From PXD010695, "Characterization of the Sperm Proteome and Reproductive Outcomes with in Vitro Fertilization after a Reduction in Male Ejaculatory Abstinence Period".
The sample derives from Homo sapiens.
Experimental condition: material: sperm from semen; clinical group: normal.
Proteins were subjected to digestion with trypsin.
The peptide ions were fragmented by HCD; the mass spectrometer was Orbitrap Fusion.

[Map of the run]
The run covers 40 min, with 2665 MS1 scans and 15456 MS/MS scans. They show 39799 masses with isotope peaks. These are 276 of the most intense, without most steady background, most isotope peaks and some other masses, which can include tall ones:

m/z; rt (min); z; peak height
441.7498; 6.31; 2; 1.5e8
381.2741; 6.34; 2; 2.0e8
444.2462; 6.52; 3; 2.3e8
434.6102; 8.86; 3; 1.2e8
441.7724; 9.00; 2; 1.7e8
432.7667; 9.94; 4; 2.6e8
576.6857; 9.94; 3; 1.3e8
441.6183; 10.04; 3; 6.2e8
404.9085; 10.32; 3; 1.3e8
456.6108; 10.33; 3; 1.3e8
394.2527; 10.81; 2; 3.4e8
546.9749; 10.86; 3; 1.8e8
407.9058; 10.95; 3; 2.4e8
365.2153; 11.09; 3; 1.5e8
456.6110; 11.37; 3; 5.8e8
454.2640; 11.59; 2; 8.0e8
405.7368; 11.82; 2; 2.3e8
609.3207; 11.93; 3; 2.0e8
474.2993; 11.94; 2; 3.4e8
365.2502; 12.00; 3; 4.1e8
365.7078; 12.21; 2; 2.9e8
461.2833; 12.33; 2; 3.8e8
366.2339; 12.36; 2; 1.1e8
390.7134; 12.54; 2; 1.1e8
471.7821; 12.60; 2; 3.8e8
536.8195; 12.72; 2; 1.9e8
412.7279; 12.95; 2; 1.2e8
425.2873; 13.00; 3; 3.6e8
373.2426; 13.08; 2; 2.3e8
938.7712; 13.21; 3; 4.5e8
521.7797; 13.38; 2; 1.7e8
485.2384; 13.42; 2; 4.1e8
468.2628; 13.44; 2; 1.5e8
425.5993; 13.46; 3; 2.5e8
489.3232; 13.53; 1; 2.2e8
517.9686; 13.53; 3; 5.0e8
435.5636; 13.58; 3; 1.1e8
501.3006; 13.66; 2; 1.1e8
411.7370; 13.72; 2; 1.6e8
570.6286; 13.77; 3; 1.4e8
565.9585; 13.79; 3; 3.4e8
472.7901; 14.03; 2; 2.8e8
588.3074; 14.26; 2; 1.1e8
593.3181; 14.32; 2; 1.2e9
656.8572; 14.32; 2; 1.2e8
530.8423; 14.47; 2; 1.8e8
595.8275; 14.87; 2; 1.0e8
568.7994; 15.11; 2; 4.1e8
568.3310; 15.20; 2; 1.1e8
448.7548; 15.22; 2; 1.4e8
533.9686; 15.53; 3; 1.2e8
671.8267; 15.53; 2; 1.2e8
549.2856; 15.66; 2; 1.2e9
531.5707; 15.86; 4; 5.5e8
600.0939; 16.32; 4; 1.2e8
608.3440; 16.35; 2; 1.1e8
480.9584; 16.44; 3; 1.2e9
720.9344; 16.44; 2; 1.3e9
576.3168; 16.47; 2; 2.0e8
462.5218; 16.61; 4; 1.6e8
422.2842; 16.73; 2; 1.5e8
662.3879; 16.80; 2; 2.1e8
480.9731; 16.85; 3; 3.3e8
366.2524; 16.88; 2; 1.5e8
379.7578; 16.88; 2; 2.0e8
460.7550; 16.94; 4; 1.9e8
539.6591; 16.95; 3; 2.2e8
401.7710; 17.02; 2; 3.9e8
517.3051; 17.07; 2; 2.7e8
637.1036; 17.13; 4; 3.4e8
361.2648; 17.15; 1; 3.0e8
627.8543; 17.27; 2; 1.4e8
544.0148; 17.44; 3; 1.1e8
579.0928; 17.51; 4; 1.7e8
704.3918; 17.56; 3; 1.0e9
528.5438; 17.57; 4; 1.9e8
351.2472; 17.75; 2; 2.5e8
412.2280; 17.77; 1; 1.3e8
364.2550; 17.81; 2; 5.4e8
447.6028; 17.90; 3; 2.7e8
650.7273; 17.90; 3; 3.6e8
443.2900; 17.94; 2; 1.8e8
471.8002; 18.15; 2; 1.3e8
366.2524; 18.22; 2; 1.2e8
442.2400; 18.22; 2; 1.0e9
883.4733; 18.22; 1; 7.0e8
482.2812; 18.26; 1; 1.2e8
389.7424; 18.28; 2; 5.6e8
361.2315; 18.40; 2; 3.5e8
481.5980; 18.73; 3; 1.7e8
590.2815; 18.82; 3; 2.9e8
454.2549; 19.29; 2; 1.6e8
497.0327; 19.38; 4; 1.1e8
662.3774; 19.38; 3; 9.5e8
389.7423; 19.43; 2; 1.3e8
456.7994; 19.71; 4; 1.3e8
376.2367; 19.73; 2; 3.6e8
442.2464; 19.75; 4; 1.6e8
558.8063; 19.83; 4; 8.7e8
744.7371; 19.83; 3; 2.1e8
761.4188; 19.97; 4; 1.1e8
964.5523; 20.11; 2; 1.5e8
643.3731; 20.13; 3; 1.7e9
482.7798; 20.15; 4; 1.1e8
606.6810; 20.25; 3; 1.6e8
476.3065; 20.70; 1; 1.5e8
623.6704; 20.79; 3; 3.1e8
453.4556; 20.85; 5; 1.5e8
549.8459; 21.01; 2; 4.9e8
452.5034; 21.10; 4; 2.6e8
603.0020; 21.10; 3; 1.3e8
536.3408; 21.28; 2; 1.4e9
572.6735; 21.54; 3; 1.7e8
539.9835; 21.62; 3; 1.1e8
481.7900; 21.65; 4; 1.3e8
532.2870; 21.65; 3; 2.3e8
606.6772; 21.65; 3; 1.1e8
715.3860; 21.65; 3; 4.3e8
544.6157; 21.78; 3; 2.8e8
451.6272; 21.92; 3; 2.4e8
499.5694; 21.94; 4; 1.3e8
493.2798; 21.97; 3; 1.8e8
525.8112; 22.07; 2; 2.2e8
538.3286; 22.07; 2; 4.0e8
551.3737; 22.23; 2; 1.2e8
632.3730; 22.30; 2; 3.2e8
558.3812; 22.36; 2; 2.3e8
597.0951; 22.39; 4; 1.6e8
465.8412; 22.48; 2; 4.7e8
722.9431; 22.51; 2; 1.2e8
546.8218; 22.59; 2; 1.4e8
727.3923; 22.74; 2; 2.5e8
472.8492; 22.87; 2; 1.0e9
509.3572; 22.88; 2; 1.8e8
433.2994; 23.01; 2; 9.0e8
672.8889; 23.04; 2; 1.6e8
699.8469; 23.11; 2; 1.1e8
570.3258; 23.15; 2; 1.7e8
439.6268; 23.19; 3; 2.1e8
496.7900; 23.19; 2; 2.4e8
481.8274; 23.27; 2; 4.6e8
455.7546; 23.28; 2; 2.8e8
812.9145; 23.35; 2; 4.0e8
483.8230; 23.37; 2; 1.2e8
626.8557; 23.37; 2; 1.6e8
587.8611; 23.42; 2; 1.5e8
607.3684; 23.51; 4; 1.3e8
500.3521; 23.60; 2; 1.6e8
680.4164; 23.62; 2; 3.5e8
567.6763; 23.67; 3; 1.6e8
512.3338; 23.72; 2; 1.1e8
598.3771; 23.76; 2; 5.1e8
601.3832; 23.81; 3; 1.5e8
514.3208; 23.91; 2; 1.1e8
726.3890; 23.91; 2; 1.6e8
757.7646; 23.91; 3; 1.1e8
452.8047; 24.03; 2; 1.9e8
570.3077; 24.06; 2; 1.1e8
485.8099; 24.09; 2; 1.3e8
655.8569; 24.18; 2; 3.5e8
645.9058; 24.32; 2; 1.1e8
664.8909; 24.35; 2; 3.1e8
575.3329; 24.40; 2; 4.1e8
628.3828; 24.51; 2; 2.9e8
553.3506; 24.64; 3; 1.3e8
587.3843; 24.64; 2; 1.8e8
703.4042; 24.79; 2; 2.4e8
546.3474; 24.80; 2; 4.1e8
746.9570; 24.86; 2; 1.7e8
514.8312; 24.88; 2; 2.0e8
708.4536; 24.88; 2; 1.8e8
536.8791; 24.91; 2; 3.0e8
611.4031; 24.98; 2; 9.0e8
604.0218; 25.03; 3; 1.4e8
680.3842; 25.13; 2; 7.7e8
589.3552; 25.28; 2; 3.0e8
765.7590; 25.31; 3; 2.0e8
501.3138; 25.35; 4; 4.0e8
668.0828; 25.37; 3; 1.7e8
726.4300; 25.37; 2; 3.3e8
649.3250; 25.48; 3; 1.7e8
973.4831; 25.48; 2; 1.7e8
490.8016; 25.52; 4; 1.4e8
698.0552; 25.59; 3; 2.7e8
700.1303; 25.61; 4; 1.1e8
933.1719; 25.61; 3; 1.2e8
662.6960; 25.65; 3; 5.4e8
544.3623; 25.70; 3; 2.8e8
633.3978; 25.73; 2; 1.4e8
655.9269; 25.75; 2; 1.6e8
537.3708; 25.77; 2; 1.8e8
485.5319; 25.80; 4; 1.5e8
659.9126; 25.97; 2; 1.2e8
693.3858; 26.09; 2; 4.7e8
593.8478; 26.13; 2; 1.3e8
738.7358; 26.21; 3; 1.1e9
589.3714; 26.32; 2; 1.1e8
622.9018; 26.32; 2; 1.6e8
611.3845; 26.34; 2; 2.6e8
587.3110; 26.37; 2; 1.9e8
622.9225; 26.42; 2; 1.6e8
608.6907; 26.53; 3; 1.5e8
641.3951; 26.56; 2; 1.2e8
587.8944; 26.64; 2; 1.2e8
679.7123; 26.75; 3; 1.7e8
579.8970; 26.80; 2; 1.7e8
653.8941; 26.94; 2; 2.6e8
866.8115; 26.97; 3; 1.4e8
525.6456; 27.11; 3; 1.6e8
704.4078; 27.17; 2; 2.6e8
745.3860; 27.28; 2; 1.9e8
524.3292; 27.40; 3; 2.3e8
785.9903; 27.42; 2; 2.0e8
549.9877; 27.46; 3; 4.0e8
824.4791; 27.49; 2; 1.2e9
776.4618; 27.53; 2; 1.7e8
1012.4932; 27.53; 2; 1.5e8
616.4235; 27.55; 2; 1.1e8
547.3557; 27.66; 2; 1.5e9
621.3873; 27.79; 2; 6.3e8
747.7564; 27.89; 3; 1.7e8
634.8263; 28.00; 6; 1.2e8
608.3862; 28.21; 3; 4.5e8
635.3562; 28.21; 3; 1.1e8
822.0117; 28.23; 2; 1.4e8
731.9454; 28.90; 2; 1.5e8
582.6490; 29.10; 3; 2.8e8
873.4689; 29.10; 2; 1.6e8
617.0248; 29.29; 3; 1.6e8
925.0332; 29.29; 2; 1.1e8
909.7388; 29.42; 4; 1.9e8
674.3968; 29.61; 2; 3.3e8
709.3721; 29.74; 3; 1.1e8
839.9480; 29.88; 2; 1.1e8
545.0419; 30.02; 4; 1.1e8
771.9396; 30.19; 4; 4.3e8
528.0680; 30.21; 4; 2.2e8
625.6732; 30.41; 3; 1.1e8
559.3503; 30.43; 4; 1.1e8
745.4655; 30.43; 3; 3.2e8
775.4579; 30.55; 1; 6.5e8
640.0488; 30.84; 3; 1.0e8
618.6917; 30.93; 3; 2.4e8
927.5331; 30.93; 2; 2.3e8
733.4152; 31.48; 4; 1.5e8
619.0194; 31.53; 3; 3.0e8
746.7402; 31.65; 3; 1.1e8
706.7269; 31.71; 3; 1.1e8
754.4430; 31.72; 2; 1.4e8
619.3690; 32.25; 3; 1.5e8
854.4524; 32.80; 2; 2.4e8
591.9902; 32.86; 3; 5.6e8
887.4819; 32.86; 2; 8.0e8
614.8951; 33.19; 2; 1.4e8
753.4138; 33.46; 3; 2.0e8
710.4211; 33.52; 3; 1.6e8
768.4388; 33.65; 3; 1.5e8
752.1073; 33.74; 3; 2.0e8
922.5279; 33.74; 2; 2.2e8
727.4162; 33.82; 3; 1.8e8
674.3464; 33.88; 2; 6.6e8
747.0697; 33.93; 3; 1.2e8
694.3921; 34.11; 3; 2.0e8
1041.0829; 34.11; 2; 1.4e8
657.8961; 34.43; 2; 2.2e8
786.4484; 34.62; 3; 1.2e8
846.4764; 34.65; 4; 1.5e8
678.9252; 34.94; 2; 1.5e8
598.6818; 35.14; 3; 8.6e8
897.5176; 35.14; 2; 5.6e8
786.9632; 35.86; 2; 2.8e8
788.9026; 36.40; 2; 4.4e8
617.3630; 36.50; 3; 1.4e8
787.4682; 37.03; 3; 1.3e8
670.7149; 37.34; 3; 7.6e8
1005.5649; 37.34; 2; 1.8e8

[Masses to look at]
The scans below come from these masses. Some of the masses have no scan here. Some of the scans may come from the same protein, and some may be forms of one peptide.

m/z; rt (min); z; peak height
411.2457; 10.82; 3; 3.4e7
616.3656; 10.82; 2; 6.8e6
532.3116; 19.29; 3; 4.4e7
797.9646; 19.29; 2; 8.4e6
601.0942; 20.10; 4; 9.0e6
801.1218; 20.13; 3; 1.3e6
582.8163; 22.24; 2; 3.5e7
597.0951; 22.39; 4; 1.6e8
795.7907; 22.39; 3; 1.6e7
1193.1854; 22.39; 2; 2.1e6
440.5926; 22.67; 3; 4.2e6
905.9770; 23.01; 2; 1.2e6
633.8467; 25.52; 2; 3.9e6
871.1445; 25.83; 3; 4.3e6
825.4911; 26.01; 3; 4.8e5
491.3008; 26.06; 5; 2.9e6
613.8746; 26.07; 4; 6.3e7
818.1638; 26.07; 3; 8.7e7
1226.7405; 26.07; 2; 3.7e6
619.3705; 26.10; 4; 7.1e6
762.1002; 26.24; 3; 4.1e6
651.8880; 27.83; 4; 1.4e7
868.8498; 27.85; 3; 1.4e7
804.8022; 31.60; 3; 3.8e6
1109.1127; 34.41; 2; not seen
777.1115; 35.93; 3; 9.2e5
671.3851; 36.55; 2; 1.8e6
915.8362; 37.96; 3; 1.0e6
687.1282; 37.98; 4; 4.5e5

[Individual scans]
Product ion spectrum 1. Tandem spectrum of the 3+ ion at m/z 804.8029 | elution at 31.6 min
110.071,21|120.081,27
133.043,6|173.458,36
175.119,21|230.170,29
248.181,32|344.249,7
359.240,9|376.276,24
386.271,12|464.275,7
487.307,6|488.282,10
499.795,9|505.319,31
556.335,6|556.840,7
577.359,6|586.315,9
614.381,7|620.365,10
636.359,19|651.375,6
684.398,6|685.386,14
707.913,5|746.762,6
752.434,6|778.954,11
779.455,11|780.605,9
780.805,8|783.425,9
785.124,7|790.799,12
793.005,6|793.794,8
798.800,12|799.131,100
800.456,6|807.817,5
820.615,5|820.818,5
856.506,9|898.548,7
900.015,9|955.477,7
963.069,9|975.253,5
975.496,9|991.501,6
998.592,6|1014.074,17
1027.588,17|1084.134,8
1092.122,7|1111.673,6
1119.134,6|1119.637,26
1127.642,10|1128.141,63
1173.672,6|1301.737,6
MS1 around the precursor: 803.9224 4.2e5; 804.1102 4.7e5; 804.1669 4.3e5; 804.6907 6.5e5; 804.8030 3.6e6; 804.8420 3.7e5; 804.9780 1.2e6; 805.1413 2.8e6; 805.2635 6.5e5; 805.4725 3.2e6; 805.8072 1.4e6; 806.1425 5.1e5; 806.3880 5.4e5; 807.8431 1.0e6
Plausible peptides:
  [TMT6plex]-RVELEAALQQAK[TMT6plex]EELAR | confident, 99%
From: Keratin, type II cytoskeletal 4 (KRT4, P19013) (or a close relative), a common contaminant
Assignments:
175.12: y1+
230.17: cleaved tag
359.24: y3+
386.27: b1+
464.28: b6++
487.31: internal-K[TMT6plex]E
488.28: y4+
499.80: b7++
556.34: b8++
556.84: b8++ iso1
614.38: b3+
620.37: b9++
651.38: y9++
684.40: b10++
707.91: y10++
778.95: y12++
779.46: y12++ iso1
798.80: prec-H2O+++
799.13: prec-NH3+++
856.51: b5+
898.55: b12++
900.02: y14++
963.07: b13++
998.59: b7+
1014.07: y16++
1027.59: b14++
1084.13: b15++
1111.67: b8+
1119.64: b16++
1173.67: y8+
1301.74: y9+

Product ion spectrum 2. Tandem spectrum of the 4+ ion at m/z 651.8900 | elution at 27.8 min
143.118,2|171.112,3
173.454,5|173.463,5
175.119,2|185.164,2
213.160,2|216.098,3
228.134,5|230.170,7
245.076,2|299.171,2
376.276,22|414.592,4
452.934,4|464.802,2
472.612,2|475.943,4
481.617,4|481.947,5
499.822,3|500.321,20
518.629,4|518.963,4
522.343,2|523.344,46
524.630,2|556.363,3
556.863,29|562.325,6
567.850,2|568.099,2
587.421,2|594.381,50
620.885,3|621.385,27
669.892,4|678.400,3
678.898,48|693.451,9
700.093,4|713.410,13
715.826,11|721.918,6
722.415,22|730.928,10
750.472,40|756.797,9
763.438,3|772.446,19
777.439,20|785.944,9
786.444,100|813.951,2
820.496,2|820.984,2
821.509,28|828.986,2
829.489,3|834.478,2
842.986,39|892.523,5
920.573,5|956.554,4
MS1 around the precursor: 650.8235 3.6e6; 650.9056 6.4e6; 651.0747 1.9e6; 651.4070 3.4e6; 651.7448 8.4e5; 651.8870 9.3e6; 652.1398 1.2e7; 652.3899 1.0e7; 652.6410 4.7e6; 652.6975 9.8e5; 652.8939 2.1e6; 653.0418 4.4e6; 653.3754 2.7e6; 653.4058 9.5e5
Plausible peptides:
  [TMT6plex]-K[TMT6plex]VQGGALEDSQLVAGVAFK[TMT6plex] | confident, 99%
From: T-complex protein 1 subunit eta (CCT7, Q99832)
Assignments:
143.12: internal-VA-CO
171.11: internal-VA
185.16: internal-LV-CO
213.16: internal-LV
216.10: internal-SQ
228.13: internal-VQ
230.17: cleaved tag
245.08: internal-ED
299.17: internal-GGAL
376.28: y1+
464.80: b5++
500.32: b6++
523.34: y2+
556.86: b7++
594.38: y3+
621.39: b8++
669.89: b9-H2O++
678.90: b9++
693.45: y4+
713.41: b10-H2O++
722.42: b10++
750.47: y5+
777.44: b11-H2O++
786.44: b11++
821.51: y6+
834.48: b12-NH3++
842.99: b12++
892.52: b13++
920.57: y7+
956.55: b15++

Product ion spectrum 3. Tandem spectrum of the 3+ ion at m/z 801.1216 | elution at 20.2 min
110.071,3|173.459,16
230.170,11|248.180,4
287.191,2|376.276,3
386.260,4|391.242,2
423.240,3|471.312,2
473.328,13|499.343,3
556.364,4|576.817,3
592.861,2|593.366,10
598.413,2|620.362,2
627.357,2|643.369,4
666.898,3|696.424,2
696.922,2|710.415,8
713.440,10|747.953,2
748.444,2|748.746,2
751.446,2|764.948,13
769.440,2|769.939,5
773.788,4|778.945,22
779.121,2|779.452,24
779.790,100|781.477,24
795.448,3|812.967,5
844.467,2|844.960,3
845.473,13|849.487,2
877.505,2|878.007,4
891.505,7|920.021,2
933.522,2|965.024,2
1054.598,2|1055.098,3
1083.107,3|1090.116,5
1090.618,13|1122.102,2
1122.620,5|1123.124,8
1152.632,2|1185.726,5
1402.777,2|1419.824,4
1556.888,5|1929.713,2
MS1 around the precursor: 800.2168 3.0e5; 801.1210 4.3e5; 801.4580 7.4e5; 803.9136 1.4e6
Plausible peptides:
  [TMT6plex]-GVIVDK[TMT6plex]DFSHPQM[Oxidation]PK[TMT6plex] | confident, 99%
From: T-complex protein 1 subunit epsilon (CCT5, P48643)
Assignments:
110.07: immonium H
230.17: cleaved tag
287.19: b1+
376.28: y1+
386.26: b2+
391.24: y5-CH4SO++
423.24: y5++
473.33: y2+
499.34: b3+
556.36: y3-CH4SO+
593.37: b7++
598.41: b4+
620.36: y3+
666.90: b8++
710.42: b9++
713.44: b5+
769.94: b10-H2O++
778.95: b10++
779.45: b10++ iso1
779.79: prec-CH4SO+++
781.48: y5-CH4SO+
795.45: prec-NH3+++
812.97: y10-CH4SO++
844.96: y10++
845.47: y5+
891.51: b12++
965.02: b13++
1152.63: y8-CH4SO+
1185.73: b7+
1419.82: b9+
1556.89: b10+

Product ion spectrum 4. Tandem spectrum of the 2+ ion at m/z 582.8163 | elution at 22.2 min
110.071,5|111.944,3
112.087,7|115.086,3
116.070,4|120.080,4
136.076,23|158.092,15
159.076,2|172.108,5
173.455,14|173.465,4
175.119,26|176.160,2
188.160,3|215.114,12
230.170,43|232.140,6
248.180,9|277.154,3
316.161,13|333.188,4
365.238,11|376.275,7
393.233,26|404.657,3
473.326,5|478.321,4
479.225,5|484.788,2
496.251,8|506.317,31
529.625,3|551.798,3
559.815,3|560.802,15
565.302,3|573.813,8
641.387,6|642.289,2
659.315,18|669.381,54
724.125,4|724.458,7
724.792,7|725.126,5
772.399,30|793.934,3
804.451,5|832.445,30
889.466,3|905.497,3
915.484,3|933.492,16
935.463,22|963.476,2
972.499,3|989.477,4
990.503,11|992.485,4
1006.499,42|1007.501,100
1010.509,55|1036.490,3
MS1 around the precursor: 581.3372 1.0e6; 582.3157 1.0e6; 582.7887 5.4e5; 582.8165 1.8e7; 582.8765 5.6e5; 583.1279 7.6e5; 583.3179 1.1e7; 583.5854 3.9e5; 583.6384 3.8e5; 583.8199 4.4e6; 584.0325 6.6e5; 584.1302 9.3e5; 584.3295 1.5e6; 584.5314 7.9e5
Plausible peptides:
  [TMT6plex]-YLYYTGR | confident, 99%
From: 26S proteasome non-ATPase regulatory subunit 3 (PSMD3, O43242)
Assignments:
112.09: immonium R-NH3
136.08: immonium Y
158.09: y1-NH3+
159.08: internal-TG
175.12: y1+
215.11: y2-NH3+
230.17: cleaved tag
232.14: y2+
277.15: internal-LY
316.16: y3-NH3+
333.19: y3+
365.24: a1+
393.23: b1+
478.32: a2+
479.23: y4-NH3+
496.25: y4+
506.32: b2+
573.81: prec-H2O++
641.39: a3+
642.29: y5-NH3+
659.32: y5+
669.38: b3+
772.40: y6+
804.45: a4+
832.45: b4+
905.50: a5+
915.48: b5-H2O+
933.49: b5+
972.50: b6-H2O+

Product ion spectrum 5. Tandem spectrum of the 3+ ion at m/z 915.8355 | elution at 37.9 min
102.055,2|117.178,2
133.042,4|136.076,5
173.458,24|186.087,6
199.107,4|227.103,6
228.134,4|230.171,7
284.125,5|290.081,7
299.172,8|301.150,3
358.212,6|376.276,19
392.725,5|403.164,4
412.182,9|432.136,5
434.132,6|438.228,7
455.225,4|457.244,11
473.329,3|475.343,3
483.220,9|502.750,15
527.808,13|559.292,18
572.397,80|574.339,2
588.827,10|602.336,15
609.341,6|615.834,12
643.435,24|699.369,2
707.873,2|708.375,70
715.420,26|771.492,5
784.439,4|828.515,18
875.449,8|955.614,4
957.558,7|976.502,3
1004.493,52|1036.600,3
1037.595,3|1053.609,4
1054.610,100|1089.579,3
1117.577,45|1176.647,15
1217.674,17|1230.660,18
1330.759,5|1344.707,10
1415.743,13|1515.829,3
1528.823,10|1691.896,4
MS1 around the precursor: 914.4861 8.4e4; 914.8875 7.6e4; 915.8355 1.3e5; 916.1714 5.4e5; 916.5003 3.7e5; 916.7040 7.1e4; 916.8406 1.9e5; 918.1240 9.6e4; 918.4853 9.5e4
Plausible peptides:
  [TMT6plex]-DGTVLC[Carbamidomethyl]ELINALYPEGQAPVK[TMT6plex] | confident, 99%
From: Transgelin-2 (TAGLN2, P37802)
Assignments:
102.06: immonium E
133.04: immonium C(cam)
136.08: immonium Y
186.09: internal-NA
199.11: internal-PE-CO
227.10: internal-PE
228.13: internal-IN
230.17: cleaved tag
284.13: internal-PEG
290.08: internal-C[Carbamidomethyl]E
299.17: internal-INA
376.28: y1+
403.16: internal-LC[Carbamidomethyl]E
412.18: internal-PEGQ
475.34: y2+
483.22: internal-PEGQA
527.81: y8++
572.40: y3+
574.34: a4+
602.34: b4+
609.34: y9++
643.44: y4+
715.42: b5+
771.49: y5+
828.52: y6+
875.45: b6+
957.56: y7+
976.50: a7+
1004.49: b7+
1036.60: y8-H2O+
1037.60: y8-H2O+ iso1
1054.61: y8+
1089.58: a8+
1117.58: b8+
1217.67: y9+
1230.66: b9+
1330.76: y10+
1344.71: b10+
1415.74: b11+
1515.83: y12+
1528.82: b12+
1691.90: b13+

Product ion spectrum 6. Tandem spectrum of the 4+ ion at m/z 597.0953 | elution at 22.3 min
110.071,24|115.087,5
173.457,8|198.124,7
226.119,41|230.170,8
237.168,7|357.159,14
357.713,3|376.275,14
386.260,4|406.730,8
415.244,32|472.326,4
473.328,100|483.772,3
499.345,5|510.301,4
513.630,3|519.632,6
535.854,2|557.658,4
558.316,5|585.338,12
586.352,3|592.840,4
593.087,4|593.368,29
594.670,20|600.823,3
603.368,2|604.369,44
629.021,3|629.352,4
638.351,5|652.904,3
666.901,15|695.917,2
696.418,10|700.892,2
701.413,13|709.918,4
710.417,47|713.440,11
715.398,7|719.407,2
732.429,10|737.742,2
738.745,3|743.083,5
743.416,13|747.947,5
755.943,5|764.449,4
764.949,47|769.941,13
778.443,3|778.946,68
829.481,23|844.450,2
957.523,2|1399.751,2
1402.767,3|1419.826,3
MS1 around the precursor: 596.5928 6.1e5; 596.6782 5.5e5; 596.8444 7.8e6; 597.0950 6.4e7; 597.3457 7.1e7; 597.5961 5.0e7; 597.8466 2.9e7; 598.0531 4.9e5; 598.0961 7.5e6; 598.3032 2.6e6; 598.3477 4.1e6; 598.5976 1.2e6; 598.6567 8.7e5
Compared with scan 3, the neutral mass is about 15.99 Da lighter. Shared peaks include that scan's b5+, b7++, b8++, b9+, b9++, b10++, y1+ and y2+. Moved by the same mass, divided by the ion's charge: that scan's y3+ to 604.37, y5+ to 829.48, y5++ to 415.24.
Plausible peptides:
  [TMT6plex]-GVIVDK[TMT6plex]DFSHPQMPK[TMT6plex] | confident, 99%
From: T-complex protein 1 subunit epsilon (CCT5, P48643)
Assignments:
110.07: immonium H
198.12: internal-PQ-CO
226.12: internal-PQ
230.17: cleaved tag
237.17: y2++
357.16: internal-PQM
376.28: y1+
386.26: b2+
406.73: y5-NH3++
415.24: y5++
473.33: y2+
483.77: y6++
499.35: b3+
519.63: b10+++
535.85: b6++
558.32: y10+++
592.84: prec-NH3++++
593.09: prec-NH3++++ iso1
593.37: b7++
594.67: b12+++
600.82: y8++
604.37: y3+
638.35: b13+++
666.90: b8++
701.41: b9-H2O++
710.42: b9++
713.44: b5+
715.40: y4-NH3+
732.43: y4+
769.94: b10-H2O++
778.95: b10++
829.48: y5+
1419.83: b9+

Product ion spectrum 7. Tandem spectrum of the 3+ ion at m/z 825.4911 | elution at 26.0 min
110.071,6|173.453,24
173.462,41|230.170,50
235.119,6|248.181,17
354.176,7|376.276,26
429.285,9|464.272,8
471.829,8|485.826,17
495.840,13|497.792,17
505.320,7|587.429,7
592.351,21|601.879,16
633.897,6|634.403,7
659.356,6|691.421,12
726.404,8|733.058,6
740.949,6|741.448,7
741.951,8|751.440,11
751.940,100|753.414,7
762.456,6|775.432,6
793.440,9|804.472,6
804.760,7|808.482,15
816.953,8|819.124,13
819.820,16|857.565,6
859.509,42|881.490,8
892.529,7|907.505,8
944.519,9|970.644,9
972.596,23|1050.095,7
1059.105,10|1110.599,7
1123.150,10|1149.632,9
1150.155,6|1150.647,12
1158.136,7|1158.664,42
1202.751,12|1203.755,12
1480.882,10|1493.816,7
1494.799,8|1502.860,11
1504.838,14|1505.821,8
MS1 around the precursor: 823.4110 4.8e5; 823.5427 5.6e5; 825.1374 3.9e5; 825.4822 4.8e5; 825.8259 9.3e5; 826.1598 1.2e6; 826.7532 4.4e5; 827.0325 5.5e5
Plausible peptides:
  [TMT6plex]-K[TMT6plex]GVNLPGAAVDLPAVSEK[TMT6plex] with a sodium ion in place of a proton (+21.982 Da); the site is not settled | fairly confident, 90%
From: Pyruvate kinase PKM (PKM, P14618)
Assignments:
230.17: cleaved tag
376.28: y1+
429.29: b4++
485.83: b5++
505.32: y2+
587.43: b1+
592.35: y3+
633.90: b9++
634.40: b9++ iso1
691.42: y4+
751.94: b11++
762.46: y5+
808.48: b12++
819.82: prec-NH3+++
857.57: b4+
859.51: y6+
892.53: b14++
907.51: y16-NH3++
944.52: y17++
970.64: b5+
972.60: y7+
1050.10: b17++
1502.86: b11+

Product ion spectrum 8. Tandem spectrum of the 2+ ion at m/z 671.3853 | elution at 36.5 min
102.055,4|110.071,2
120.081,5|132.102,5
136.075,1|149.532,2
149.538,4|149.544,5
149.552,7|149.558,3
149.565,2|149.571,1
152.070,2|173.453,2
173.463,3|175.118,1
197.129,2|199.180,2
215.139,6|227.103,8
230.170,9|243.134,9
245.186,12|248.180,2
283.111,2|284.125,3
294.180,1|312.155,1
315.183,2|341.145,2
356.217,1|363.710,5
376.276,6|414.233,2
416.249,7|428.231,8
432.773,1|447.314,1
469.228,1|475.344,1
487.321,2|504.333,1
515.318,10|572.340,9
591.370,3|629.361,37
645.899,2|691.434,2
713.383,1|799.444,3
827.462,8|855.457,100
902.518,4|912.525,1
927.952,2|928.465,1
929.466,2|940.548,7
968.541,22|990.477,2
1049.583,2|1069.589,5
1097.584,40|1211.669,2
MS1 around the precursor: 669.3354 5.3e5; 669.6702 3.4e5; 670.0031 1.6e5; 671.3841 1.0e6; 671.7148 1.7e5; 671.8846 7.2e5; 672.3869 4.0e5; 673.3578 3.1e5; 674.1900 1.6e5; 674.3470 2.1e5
Plausible peptides:
  [TMT6plex]-WVGGPEIELI | confident, 99%
From: T-complex protein 1 subunit epsilon (CCT5, P48643)
Assignments:
102.06: immonium E
132.10: y1+
215.14: internal-EI-CO
227.10: internal-PE
230.17: cleaved tag
243.13: internal-EI
245.19: y2+
284.13: internal-GPE
341.15: internal-GGPE
356.22: y3-H2O+
416.25: b1+
469.23: internal-PEIE
515.32: b2+
572.34: b3+
629.36: b4+
827.46: a6+
855.46: b6+
940.55: a7+
968.54: b7+
1069.59: a8+
1097.58: b8+

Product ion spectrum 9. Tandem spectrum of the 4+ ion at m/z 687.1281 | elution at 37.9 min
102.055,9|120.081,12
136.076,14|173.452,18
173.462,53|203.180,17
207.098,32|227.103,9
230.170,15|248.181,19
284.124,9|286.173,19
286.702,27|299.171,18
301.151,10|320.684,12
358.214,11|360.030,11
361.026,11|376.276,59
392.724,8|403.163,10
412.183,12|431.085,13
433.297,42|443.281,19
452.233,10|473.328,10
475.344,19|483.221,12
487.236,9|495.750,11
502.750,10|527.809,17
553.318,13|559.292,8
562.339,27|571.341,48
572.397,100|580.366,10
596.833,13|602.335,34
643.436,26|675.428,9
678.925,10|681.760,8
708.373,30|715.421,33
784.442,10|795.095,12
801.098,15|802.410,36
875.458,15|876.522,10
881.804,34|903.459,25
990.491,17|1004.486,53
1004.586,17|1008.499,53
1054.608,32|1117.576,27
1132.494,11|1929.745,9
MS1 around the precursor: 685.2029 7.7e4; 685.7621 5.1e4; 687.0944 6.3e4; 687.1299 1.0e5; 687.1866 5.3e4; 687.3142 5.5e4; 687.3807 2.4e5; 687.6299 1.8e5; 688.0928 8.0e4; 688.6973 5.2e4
Same neutral mass as scan 5, at another charge and at about the same time. Shared peaks include that scan's b7+, b8+, y1+, y2+, y3+, y4+, y8+ and y8++.
Plausible peptides:
  [TMT6plex]-DGTVLC[Carbamidomethyl]ELINALYPEGQAPVK[TMT6plex] | confident, 99%
From: Transgelin-2 (TAGLN2, P37802)
Assignments:
102.06: immonium E
136.08: immonium Y
230.17: cleaved tag
284.12: internal-PEG
286.70: y3++
299.17: internal-INA
376.28: y1+
403.16: internal-LC[Carbamidomethyl]E
412.18: internal-PEGQ
475.34: y2+
483.22: internal-PEGQA
527.81: y8++
572.40: y3+
602.34: b4+
643.44: y4+
715.42: b5+
1004.49: b7+
1054.61: y8+
1117.58: b8+

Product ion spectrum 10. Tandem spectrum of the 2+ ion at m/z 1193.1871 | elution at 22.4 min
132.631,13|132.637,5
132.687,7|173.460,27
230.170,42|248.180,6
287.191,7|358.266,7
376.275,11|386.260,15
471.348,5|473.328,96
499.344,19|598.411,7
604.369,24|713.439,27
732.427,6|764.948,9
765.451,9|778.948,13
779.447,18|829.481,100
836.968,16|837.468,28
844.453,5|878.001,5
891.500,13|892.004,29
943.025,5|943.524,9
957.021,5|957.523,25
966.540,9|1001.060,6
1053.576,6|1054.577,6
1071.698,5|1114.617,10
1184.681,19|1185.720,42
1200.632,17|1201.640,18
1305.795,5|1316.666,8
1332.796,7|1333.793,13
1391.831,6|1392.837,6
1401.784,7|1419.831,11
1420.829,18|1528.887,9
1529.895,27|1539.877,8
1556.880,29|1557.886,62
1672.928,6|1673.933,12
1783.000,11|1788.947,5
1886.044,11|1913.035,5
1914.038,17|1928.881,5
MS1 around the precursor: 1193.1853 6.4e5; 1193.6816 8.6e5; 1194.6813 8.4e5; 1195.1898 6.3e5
Same neutral mass as scan 6, in a different charge state and at about the same time. Shared peaks include that scan's b5+, b9+, b10++, y1+, y2+, y3+, y4+ and y5+.
Plausible peptides:
  [TMT6plex]-GVIVDK[TMT6plex]DFSHPQMPK[TMT6plex] | confident, 99%
From: T-complex protein 1 subunit epsilon (CCT5, P48643)
Assignments:
230.17: cleaved tag
287.19: b1+
358.27: a2+
376.28: y1+
386.26: b2+
471.35: a3+
473.33: y2+
499.34: b3+
598.41: b4+
604.37: y3+
713.44: b5+
732.43: y4+
778.95: b10++
779.45: b10++ iso1
829.48: y5+
836.97: y10++
837.47: y10++ iso1
891.50: b12++
957.02: b13++
966.54: y6+
1053.58: y7+
1054.58: y7+ iso1
1184.68: prec-NH3++
1185.72: b7+
1200.63: y8+
1201.64: y8+ iso1
1332.80: b8+
1391.83: a9+
1392.84: a9+ iso1
1419.83: b9+
1420.83: b9+ iso1
1528.89: a10+
1556.88: b10+
1672.93: y10+
1673.93: y10+ iso1
1913.04: b13+

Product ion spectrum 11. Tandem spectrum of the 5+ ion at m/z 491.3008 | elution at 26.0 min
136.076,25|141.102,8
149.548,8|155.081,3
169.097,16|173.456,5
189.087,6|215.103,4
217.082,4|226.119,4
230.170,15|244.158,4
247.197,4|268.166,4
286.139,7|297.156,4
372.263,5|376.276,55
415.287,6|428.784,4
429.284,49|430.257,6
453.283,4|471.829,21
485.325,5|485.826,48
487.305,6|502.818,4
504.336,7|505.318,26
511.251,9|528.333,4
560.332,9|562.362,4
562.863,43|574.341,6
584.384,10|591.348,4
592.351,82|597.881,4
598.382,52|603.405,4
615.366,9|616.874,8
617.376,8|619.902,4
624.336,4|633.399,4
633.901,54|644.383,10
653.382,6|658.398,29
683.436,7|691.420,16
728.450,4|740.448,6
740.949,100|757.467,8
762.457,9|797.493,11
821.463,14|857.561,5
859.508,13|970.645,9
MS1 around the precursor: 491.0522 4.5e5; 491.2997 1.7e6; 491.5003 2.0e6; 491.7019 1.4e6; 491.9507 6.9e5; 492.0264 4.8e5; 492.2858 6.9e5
Compared with scan 7, the neutral mass is about 21.98 Da lighter. Recurring here: that scan's b5++, b9++, y1+, y2+, y3+, y4+, y5+ and y6+. Shifted by that mass, divided by the ion's charge: that scan's b11++ to 740.95, b12++ to 797.49.
Plausible peptides:
  [TMT6plex]-K[TMT6plex]GVNLPGAAVDLPAVSEK[TMT6plex] | confident, 99%
From: Pyruvate kinase PKM (PKM, P14618)
Assignments:
141.10: internal-PA-CO
155.08: internal-PG
169.10: internal-PA
189.09: internal-SE-CO
215.10: internal-VD
217.08: internal-SE
226.12: internal-PGA
230.17: cleaved tag
244.16: y2-H2O++
268.17: internal-LPG
286.14: internal-AVD
297.16: internal-PGAA
372.26: b3++
376.28: y1+
429.28: b4++
430.26: y6++
485.83: b5++
487.31: y2-H2O+
505.32: y2+
511.25: internal-PGAAVD
562.86: b7++
574.34: y3-H2O+
592.35: y3+
598.38: b8++
633.90: b9++
683.44: b10++
691.42: y4+
740.95: b11++
762.46: y5+
797.49: b12++
857.56: b4+
859.51: y6+
970.65: b5+

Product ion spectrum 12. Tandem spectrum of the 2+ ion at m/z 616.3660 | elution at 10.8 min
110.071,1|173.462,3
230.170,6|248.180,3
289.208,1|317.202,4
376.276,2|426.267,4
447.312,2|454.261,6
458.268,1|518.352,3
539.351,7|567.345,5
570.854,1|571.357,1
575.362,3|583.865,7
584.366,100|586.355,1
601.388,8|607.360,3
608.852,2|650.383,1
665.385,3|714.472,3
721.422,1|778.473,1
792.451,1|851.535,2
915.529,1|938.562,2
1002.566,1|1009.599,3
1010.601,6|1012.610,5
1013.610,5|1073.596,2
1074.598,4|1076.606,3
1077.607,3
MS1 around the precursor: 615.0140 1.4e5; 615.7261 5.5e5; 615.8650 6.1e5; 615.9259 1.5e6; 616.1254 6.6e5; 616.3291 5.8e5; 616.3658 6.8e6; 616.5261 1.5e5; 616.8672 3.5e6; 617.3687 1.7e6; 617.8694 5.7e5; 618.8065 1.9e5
Plausible peptides:
  [TMT6plex]-SHIM[Oxidation]AAK[TMT6plex] | confident, 99%
From: T-complex protein 1 subunit epsilon (CCT5, P48643)
Assignments:
110.07: immonium H
230.17: cleaved tag
289.21: a1+
317.20: b1+
376.28: y1+
426.27: a2+
447.31: y2+
454.26: b2+
458.27: y6++
518.35: y3+
539.35: a3+
567.35: b3+
584.37: prec-CH4SO++
601.39: y4-CH4SO+
607.36: prec-H2O++
650.38: b4-CH4SO+
665.39: y4+
714.47: y5-CH4SO+
721.42: b5-CH4SO+
778.47: y5+
851.54: y6-CH4SO+
915.53: y6+

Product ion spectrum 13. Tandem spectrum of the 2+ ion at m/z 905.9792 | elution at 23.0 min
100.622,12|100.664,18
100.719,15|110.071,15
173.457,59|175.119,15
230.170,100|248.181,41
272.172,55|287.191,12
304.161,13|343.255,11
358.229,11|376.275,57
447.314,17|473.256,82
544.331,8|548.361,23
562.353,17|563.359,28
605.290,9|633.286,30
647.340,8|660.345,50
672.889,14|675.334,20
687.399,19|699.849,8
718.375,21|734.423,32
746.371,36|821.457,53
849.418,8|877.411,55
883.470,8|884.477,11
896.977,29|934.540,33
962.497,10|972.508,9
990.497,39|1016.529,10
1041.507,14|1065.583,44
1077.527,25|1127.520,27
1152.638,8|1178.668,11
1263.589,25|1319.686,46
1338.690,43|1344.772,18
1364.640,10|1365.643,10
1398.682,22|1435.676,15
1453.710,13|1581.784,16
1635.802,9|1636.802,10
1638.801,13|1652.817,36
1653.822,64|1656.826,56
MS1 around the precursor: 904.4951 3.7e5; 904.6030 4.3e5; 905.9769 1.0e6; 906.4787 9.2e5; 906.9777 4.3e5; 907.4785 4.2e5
Plausible peptides:
  [TMT6plex]-GADC[Carbamidomethyl]IMLSGETAK[TMT6plex] | confident, 99%
From: Pyruvate kinase PKM (PKM, P14618) (or a close relative)
Assignments:
230.17: cleaved tag
287.19: b1+
358.23: b2+
376.28: y1+
447.31: y2+
473.26: b3+
548.36: y3+
605.29: a4+
633.29: b4+
718.38: a5+
734.42: y5+
746.37: b5+
821.46: y6+
849.42: a6+
877.41: b6+
896.98: prec-H2O++
934.54: y7+
962.50: a7+
990.50: b7+
1065.58: y8+
1077.53: b8+
1178.67: y9+
1263.59: b10+
1338.69: y10+
1364.64: b11+
1365.64: b11+ iso1
1435.68: b12+

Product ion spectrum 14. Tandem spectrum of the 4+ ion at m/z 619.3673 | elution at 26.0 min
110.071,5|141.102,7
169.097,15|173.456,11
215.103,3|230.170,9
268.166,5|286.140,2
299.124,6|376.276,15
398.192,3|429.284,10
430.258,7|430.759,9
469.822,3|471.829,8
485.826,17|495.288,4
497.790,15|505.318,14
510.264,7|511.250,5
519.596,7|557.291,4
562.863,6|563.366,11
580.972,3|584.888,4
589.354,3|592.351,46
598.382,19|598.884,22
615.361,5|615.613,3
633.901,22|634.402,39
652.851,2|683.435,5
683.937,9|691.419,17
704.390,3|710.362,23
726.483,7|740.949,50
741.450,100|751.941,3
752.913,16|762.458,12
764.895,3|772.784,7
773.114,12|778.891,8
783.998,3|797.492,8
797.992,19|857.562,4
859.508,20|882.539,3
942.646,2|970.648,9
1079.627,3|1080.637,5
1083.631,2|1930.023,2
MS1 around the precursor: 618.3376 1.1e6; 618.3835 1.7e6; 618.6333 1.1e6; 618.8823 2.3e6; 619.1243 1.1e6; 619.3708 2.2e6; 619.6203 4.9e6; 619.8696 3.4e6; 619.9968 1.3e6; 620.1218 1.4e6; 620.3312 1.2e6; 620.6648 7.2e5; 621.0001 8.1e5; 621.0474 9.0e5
The same neutral mass as scan 7, in a different charge state and at about the same time. The peaks in common include that scan's b9++, b11++, y1+, y2+, y3+, y4+, y5+ and y6+.
Plausible peptides:
  [TMT6plex]-K[TMT6plex]GVNLPGAAVDLPAVSEK[TMT6plex], carrying a sodium ion in place of a proton (+21.982 Da) at an undetermined site | fairly confident, 90%
From: Pyruvate kinase PKM (PKM, P14618)
Assignments:
230.17: cleaved tag
268.17: internal-LPG
376.28: y1+
429.28: b4++
430.26: y6++
485.83: b5++
505.32: y2+
562.86: b7++
592.35: y3+
598.38: b8++
598.88: b8++ iso1
633.90: b9++
683.44: b10++
691.42: y4+
704.39: y12++
751.94: b11++
752.91: y13++
762.46: y5+
857.56: b4+
859.51: y6+
942.65: a5+
970.65: b5+

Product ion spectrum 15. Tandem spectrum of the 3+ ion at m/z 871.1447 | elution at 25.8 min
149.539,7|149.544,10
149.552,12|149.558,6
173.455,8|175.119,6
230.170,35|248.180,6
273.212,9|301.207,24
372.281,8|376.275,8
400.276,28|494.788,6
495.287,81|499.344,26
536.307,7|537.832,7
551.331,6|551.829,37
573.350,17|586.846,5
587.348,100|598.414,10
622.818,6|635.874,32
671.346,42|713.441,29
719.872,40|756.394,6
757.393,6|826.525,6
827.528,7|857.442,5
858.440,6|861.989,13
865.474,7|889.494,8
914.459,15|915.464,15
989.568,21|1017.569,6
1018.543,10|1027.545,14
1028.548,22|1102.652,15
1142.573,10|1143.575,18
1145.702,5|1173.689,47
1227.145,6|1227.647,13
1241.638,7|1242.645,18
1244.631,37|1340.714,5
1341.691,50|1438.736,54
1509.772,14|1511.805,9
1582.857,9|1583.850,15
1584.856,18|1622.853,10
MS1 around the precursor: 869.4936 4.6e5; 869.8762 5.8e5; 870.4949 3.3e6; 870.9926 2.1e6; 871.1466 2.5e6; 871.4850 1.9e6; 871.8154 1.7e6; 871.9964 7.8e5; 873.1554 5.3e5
Plausible peptides:
  [TMT6plex]-ASEK[TMT6plex]DIAPPPEEC[Carbamidomethyl]LQLLSR | confident, 99%
From: Nuclear pore complex protein Nup88 (NUP88, Q99567)
Assignments:
175.12: y1+
230.17: cleaved tag
273.21: a1+
301.21: b1+
495.29: b5++
551.83: b6++
587.35: b7++
622.82: y10++
635.87: b8++
671.35: y11++
719.87: y12++
865.47: prec-NH3+++
889.49: y7+
989.57: b5+
1018.54: y8+
1102.65: b6+
1173.69: b7+
1244.63: y10+
1341.69: y11+
1438.74: y12+
1509.77: y13+
1622.85: y14+

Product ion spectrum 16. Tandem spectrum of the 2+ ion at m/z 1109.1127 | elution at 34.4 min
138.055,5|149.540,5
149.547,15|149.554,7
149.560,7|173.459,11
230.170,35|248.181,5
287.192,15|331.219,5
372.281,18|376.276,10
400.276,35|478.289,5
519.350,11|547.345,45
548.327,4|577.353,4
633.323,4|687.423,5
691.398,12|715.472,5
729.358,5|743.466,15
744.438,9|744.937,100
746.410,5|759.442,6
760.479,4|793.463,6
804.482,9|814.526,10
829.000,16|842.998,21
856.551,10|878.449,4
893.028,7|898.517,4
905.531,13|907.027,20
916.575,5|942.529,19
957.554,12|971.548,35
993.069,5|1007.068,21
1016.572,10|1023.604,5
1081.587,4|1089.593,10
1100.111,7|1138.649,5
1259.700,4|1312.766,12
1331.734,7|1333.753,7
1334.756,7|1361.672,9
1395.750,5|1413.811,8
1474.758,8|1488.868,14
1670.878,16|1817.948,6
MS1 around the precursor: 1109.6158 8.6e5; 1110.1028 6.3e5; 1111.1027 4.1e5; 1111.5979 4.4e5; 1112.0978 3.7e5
Plausible peptides:
  [TMT6plex]-GIFPVLC[Carbamidomethyl]K[TMT6plex]DPVQEAW | confident, 99%
From: Pyruvate kinase PKM (PKM, P14618)
Assignments:
230.17: cleaved tag
287.19: b1+
372.28: a2+
400.28: b2+
519.35: a3+
547.35: b3+
633.32: internal-C[Carbamidomethyl]K[TMT6plex]D
687.42: b8++
715.47: a5+
729.36: y6+
743.47: b5+
744.94: b9++
746.41: internal-LC[Carbamidomethyl]K[TMT6plex]D
793.46: b10++
843.00: b11++
856.55: b6+
898.52: b12-NH3++
907.03: b12++
942.53: internal-PVLC[Carbamidomethyl]K[TMT6plex]D
971.55: b13++
1007.07: b14++
1016.57: b7+
1100.11: prec-H2O++
1361.67: y9+
1474.76: y10+
1488.87: b9+
1670.88: y12+
1817.95: y13+

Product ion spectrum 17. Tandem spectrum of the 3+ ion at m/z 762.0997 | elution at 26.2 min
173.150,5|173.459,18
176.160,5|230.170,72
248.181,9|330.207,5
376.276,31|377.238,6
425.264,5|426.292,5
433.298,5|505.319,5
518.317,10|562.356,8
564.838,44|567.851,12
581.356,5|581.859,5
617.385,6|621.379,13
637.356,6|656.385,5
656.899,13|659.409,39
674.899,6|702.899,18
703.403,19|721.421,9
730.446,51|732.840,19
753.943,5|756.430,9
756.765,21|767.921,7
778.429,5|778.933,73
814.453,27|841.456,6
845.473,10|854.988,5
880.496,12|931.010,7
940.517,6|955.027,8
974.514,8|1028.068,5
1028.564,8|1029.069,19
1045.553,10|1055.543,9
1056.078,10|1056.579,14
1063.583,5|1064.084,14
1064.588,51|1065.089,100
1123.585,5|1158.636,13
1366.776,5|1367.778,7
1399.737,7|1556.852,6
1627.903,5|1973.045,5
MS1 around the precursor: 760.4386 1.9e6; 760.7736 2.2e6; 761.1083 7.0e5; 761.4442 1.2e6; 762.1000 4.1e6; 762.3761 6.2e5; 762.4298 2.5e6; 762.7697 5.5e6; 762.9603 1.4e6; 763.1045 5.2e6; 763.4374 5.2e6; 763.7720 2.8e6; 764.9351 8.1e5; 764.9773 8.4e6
Plausible peptides:
  [TMT6plex]-FAENLK[TMT6plex]AGDEFVEK[TMT6plex] | fairly confident, 90%
From: Hydroxyacyl-coenzyme A dehydrogenase, mitochondrial (HADH, Q16836)
Assignments:
230.17: cleaved tag
376.28: y1+
377.24: b1+
505.32: y2+
581.36: b6++
581.86: b6++ iso1
702.90: b9++
703.40: b9++ iso1
756.43: prec-NH3+++
756.77: prec-NH3+++ iso1
880.50: y5+
1123.59: y8+

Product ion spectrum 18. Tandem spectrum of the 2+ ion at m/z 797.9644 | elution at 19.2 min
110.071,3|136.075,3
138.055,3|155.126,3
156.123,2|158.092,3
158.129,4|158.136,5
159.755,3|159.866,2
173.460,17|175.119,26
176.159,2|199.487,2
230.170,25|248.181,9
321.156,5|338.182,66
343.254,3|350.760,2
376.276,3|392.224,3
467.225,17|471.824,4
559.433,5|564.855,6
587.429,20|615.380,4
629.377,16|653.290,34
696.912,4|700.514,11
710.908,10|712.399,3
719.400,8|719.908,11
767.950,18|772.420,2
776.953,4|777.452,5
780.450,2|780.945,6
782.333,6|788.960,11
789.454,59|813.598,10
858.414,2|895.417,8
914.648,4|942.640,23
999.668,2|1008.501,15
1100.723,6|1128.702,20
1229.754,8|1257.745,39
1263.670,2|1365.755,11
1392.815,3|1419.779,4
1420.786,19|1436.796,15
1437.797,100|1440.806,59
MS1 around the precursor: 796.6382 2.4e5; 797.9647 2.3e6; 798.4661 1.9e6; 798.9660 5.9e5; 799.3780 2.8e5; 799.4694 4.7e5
Plausible peptides:
  [TMT6plex]-K[TMT6plex]LLEGEEYR | confident, 99%
From: Keratin, type II cytoskeletal 4 (KRT4, P19013) (or a close relative), a common contaminant
Assignments:
136.08: immonium Y
158.09: y1-NH3+
175.12: y1+
230.17: cleaved tag
321.16: y2-NH3+
338.18: y2+
467.23: y3+
471.82: b4++
559.43: a1+
564.86: b6++
587.43: b1+
629.38: b7++
653.29: y5+
700.51: b2+
710.91: b8++
782.33: y6+
788.96: prec-H2O++
789.45: prec-NH3++
813.60: b3+
895.42: y7+
914.65: a4+
942.64: b4+
999.67: b5+
1008.50: y8+
1128.70: b6+
1229.75: a7+
1257.75: b7+

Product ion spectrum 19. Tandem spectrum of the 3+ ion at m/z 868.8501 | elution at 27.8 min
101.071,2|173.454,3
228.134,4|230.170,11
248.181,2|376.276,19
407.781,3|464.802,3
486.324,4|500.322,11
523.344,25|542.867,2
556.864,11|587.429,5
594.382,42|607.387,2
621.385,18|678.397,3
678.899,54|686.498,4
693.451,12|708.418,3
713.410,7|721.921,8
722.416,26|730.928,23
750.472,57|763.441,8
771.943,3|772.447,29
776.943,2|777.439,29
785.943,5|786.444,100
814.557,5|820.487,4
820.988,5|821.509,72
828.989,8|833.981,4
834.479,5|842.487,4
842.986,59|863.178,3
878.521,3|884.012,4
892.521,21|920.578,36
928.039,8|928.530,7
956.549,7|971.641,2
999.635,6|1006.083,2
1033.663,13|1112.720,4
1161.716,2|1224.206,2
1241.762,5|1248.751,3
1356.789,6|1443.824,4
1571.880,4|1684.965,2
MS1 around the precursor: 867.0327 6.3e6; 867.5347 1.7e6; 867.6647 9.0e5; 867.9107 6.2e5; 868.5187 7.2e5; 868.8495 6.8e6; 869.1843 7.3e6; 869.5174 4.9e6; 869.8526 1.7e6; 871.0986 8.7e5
The same neutral mass as scan 2, at another charge and at about the same time. Shared peaks include scan 2's b15++, y1+, y2+, y3+, y4+, y5+, y6+ and y7+.
Plausible peptides:
  [TMT6plex]-K[TMT6plex]VQGGALEDSQLVAGVAFK[TMT6plex] | confident, 99%
From: T-complex protein 1 subunit eta (CCT7, Q99832)
Assignments:
101.07: immonium Q
228.13: internal-VQ
230.17: cleaved tag
376.28: y1+
407.78: b3++
464.80: b5++
500.32: b6++
523.34: y2+
556.86: b7++
587.43: b1+
594.38: y3+
621.39: b8++
678.90: b9++
686.50: b2+
693.45: y4+
713.41: b10-H2O++
722.42: b10++
750.47: y5+
777.44: b11-H2O++
786.44: b11++
814.56: b3+
821.51: y6+
833.98: b12-H2O++
834.48: b12-NH3++
842.99: b12++
863.18: prec-NH3+++
884.01: b13-NH3++
892.52: b13++
920.58: y7+
928.04: b14++
956.55: b15++
971.64: a6+
999.64: b6+
1006.08: b16++
1033.66: y8+
1112.72: b7+
1161.72: y9+
1241.76: b8+
1248.75: y10+
1356.79: b9+
1443.82: b10+
1571.88: b11+
1684.97: b12+

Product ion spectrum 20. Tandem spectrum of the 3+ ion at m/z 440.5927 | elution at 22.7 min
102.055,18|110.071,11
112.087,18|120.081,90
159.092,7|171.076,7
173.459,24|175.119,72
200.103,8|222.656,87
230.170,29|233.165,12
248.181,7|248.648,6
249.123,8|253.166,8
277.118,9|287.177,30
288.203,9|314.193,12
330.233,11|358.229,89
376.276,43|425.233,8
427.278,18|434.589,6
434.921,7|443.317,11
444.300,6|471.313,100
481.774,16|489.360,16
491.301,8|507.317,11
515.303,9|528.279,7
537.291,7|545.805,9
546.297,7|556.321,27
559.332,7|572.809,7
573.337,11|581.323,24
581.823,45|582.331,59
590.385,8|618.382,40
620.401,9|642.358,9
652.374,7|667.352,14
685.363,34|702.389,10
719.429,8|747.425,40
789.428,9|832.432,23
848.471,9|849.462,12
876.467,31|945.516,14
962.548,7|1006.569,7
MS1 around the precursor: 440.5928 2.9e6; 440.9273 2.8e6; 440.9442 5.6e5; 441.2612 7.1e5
Plausible peptides:
  [TMT6plex]-QLFEELRR | confident, 99%
From: Pyruvate kinase PKM (PKM, P14618) (or a close relative)
Assignments:
102.06: immonium E
112.09: immonium R-NH3
120.08: immonium F
175.12: y1+
222.66: y3++
230.17: cleaved tag
249.12: internal-FE-CO
277.12: internal-FE
287.18: y4++
314.19: y2-NH3+
330.23: a1+
358.23: b1+
425.23: y6++
427.28: y3-NH3+
434.59: prec-H2O+++
434.92: prec-NH3+++
443.32: a2+
444.30: y3+
471.31: b2+
481.77: y7++
528.28: internal-EELR
556.32: y4-NH3+
590.39: a3+
618.38: b3+
685.36: y5-NH3+
702.39: y5+
719.43: a4+
747.43: b4+
832.43: y6-NH3+
848.47: a5+
849.46: y6+
876.47: b5+
945.52: y7-NH3+
962.55: y7+

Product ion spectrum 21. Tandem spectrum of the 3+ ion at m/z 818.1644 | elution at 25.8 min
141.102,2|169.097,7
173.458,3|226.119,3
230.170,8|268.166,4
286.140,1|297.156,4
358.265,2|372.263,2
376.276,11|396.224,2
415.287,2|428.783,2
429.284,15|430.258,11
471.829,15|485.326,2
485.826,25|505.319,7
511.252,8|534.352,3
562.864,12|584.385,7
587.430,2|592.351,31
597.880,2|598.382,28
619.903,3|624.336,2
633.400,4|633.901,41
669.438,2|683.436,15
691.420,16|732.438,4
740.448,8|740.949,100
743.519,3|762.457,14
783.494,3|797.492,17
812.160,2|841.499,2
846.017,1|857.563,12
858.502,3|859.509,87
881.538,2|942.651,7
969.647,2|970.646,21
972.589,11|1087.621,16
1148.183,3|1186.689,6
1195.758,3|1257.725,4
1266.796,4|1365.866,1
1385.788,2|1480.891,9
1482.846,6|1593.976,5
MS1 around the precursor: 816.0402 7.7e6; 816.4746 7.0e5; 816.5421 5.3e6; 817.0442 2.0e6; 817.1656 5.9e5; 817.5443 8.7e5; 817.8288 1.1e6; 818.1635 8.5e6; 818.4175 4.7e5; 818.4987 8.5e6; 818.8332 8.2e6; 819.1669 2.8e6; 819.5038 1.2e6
The same neutral mass as scan 11, at another charge and at about the same time. The peaks in common include scan 11's b12++, y1+, y2+, y3+, y4+, y5+, y6+ and y6++.
Plausible peptides:
  [TMT6plex]-K[TMT6plex]GVNLPGAAVDLPAVSEK[TMT6plex] | confident, 99%
From: Pyruvate kinase PKM (PKM, P14618)
Assignments:
141.10: internal-PA-CO
169.10: internal-PA
226.12: internal-PGA
230.17: cleaved tag
268.17: internal-LPG
286.14: internal-AVD
297.16: internal-PGAA
358.27: y1-H2O+
372.26: b3++
376.28: y1+
396.22: internal-PGAAV
429.28: b4++
430.26: y6++
485.83: b5++
505.32: y2+
511.25: internal-PGAAVD
534.35: b6++
562.86: b7++
587.43: b1+
592.35: y3+
598.38: b8++
633.90: b9++
683.44: b10++
691.42: y4+
732.44: b11-NH3++
740.95: b11++
743.52: b3+
762.46: y5+
797.49: b12++
812.16: prec-H2O+++
841.50: y6-H2O+
846.02: b13++
857.56: b4+
859.51: y6+
881.54: b14++
942.65: a5+
970.65: b5+
972.59: y7+
1087.62: y8+
1186.69: y9+
1195.76: b8+
1257.73: y10+
1266.80: b9+
1365.87: b10+
1385.79: y12+
1480.89: b11+
1482.85: y13+
1593.98: b12+

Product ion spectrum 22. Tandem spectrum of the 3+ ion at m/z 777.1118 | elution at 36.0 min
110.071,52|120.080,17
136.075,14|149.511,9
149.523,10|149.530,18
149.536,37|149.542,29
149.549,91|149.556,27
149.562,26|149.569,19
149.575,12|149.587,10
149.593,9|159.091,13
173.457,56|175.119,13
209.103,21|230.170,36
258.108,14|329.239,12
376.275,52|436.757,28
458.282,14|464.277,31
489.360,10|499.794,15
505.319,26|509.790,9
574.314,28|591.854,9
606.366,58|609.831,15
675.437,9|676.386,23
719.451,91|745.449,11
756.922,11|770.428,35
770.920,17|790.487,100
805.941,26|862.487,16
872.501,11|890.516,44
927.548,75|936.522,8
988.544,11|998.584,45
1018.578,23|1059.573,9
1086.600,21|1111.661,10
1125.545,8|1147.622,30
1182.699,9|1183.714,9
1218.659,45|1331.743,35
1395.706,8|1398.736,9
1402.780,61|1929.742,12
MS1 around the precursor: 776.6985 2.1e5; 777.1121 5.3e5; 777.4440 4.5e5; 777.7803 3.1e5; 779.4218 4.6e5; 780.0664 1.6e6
Plausible peptides:
  [TMT6plex]-VEFATLQEALAHALTEK[TMT6plex] | confident, 99%
From: Nuclear mitotic apparatus protein 1 (NUMA1, Q14980)
Assignments:
110.07: immonium H
120.08: immonium F
209.10: internal-AH
230.17: cleaved tag
258.11: internal-QE
329.24: b1+
376.28: y1+
458.28: b2+
464.28: y6++
499.79: y7++
505.32: y2+
591.85: y9++
606.37: y3+
676.39: b4+
719.45: y4+
770.43: b12++
790.49: y5+
805.94: b13++
862.49: b14++
872.50: b6-H2O+
890.52: b6+
927.55: y6+
936.52: y15++
998.58: y7+
1018.58: b7+
1111.66: y8+
1147.62: b8+
1182.70: y9+
1218.66: b9+
1331.74: b10+
1402.78: b11+

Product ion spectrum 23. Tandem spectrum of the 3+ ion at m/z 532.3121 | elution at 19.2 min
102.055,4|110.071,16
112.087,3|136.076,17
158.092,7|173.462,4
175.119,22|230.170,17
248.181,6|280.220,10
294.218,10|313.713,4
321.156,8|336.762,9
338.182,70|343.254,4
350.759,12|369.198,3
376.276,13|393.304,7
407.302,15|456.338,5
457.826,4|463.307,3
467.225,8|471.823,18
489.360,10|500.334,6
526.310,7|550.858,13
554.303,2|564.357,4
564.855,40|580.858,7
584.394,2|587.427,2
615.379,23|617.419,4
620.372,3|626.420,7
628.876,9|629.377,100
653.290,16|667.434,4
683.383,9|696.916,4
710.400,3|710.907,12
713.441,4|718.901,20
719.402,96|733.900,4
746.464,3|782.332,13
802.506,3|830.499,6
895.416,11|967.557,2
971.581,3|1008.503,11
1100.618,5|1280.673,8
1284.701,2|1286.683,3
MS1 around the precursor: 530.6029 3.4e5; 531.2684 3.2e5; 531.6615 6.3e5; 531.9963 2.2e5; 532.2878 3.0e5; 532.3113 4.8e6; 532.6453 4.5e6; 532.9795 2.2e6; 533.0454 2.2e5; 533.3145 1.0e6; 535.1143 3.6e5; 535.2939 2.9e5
Same neutral mass as scan 18, at another charge and at about the same time. Recurring here: scan 18's b8++, y1+, y2+, y3+, y5+, y6+, y7+ and y8+.
Plausible peptides:
  [TMT6plex]-K[TMT6plex]LLEGEEYR | confident, 99%
From: Keratin, type II cytoskeletal 4 (KRT4, P19013) (or a close relative), a common contaminant
Assignments:
102.06: immonium E
112.09: immonium R-NH3
136.08: immonium Y
158.09: y1-NH3+
175.12: y1+
230.17: cleaved tag
294.22: b1++
321.16: y2-NH3+
338.18: y2+
350.76: b2++
407.30: b3++
463.31: b4-NH3++
467.23: y3+
471.82: b4++
500.33: b5++
526.31: prec-H2O+++
564.86: b6++
587.43: b1+
620.37: b7-H2O++
629.38: b7++
653.29: y5+
710.91: b8++
782.33: y6+
895.42: y7+
1008.50: y8+
Likely co-fragmented peptide: [TMT6plex]-ILQEHEQIK[TMT6plex]/3 at m/z 532.66, with y1+ 376.28, b2+ 456.34, y2+ 489.36, b3+ 584.39, y3+ 617.42, b4+ 713.44, y4+ 746.46

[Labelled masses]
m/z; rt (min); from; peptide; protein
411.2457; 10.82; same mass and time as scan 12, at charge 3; [TMT6plex]-SHIM[Oxidation]AAK[TMT6plex]; CCT5
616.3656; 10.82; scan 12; [TMT6plex]-SHIM[Oxidation]AAK[TMT6plex]; CCT5
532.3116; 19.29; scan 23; [TMT6plex]-K[TMT6plex]LLEGEEYR; KRT4 (or a close relative), a contaminant
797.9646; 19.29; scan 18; [TMT6plex]-K[TMT6plex]LLEGEEYR; KRT4 (or a close relative), a contaminant
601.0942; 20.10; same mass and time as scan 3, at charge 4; [TMT6plex]-GVIVDK[TMT6plex]DFSHPQM[Oxidation]PK[TMT6plex]; CCT5
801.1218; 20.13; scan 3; [TMT6plex]-GVIVDK[TMT6plex]DFSHPQM[Oxidation]PK[TMT6plex]; CCT5
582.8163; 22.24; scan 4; [TMT6plex]-YLYYTGR; PSMD3
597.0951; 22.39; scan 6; [TMT6plex]-GVIVDK[TMT6plex]DFSHPQMPK[TMT6plex]; CCT5
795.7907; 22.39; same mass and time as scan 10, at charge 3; [TMT6plex]-GVIVDK[TMT6plex]DFSHPQMPK[TMT6plex]; CCT5
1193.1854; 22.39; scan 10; [TMT6plex]-GVIVDK[TMT6plex]DFSHPQMPK[TMT6plex]; CCT5
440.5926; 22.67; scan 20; [TMT6plex]-QLFEELRR; PKM (or a close relative)
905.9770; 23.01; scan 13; [TMT6plex]-GADC[Carbamidomethyl]IMLSGETAK[TMT6plex]; PKM (or a close relative)
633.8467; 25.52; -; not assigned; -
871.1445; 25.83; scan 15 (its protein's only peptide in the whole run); [TMT6plex]-ASEK[TMT6plex]DIAPPPEEC[Carbamidomethyl]LQLLSR; NUP88 (rests on one peptide)
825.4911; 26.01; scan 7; [TMT6plex]-K[TMT6plex]GVNLPGAAVDLPAVSEK[TMT6plex] plus a sodium ion in place of a proton (+21.982 Da), site not determined; PKM
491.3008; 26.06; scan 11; [TMT6plex]-K[TMT6plex]GVNLPGAAVDLPAVSEK[TMT6plex]; PKM
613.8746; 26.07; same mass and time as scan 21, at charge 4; [TMT6plex]-K[TMT6plex]GVNLPGAAVDLPAVSEK[TMT6plex]; PKM
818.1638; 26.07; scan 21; [TMT6plex]-K[TMT6plex]GVNLPGAAVDLPAVSEK[TMT6plex]; PKM
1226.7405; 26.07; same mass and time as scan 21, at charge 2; [TMT6plex]-K[TMT6plex]GVNLPGAAVDLPAVSEK[TMT6plex]; PKM
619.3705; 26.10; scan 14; [TMT6plex]-K[TMT6plex]GVNLPGAAVDLPAVSEK[TMT6plex] with a sodium ion in place of a proton (+21.982 Da) (unlocalised); PKM
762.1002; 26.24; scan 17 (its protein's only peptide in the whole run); [TMT6plex]-FAENLK[TMT6plex]AGDEFVEK[TMT6plex]; HADH (rests on one peptide)
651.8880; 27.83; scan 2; [TMT6plex]-K[TMT6plex]VQGGALEDSQLVAGVAFK[TMT6plex]; CCT7
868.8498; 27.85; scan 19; [TMT6plex]-K[TMT6plex]VQGGALEDSQLVAGVAFK[TMT6plex]; CCT7
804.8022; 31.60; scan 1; [TMT6plex]-RVELEAALQQAK[TMT6plex]EELAR; KRT4 (or a close relative), a contaminant
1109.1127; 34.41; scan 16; [TMT6plex]-GIFPVLC[Carbamidomethyl]K[TMT6plex]DPVQEAW; PKM
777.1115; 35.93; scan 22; [TMT6plex]-VEFATLQEALAHALTEK[TMT6plex]; NUMA1
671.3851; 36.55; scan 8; [TMT6plex]-WVGGPEIELI; CCT5
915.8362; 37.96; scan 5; [TMT6plex]-DGTVLC[Carbamidomethyl]ELINALYPEGQAPVK[TMT6plex]; TAGLN2
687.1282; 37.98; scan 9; [TMT6plex]-DGTVLC[Carbamidomethyl]ELINALYPEGQAPVK[TMT6plex]; TAGLN2

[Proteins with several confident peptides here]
- Scans 1, 18 and 23: 2 peptides of Keratin, type II cytoskeletal 4 (KRT4, P19013), a common contaminant. These scans cover residues 401-417 and 441-449 of its 520 residues. 1 of the peptides could also come from a close relative.
- Scans 3, 6, 8, 10 and 12: 3 peptides of T-complex protein 1 subunit epsilon (CCT5, P48643). These scans cover residues 36-42, 227-241 and 324-333 of its 541 residues.
- Scans 7, 11, 13, 14, 16, 20 and 21: 4 peptides of Pyruvate kinase PKM (PKM, P14618). These scans cover residues 207-224, 355-367, 393-400 and 468-482 of its 531 residues. 2 of the peptides could also come from a close relative.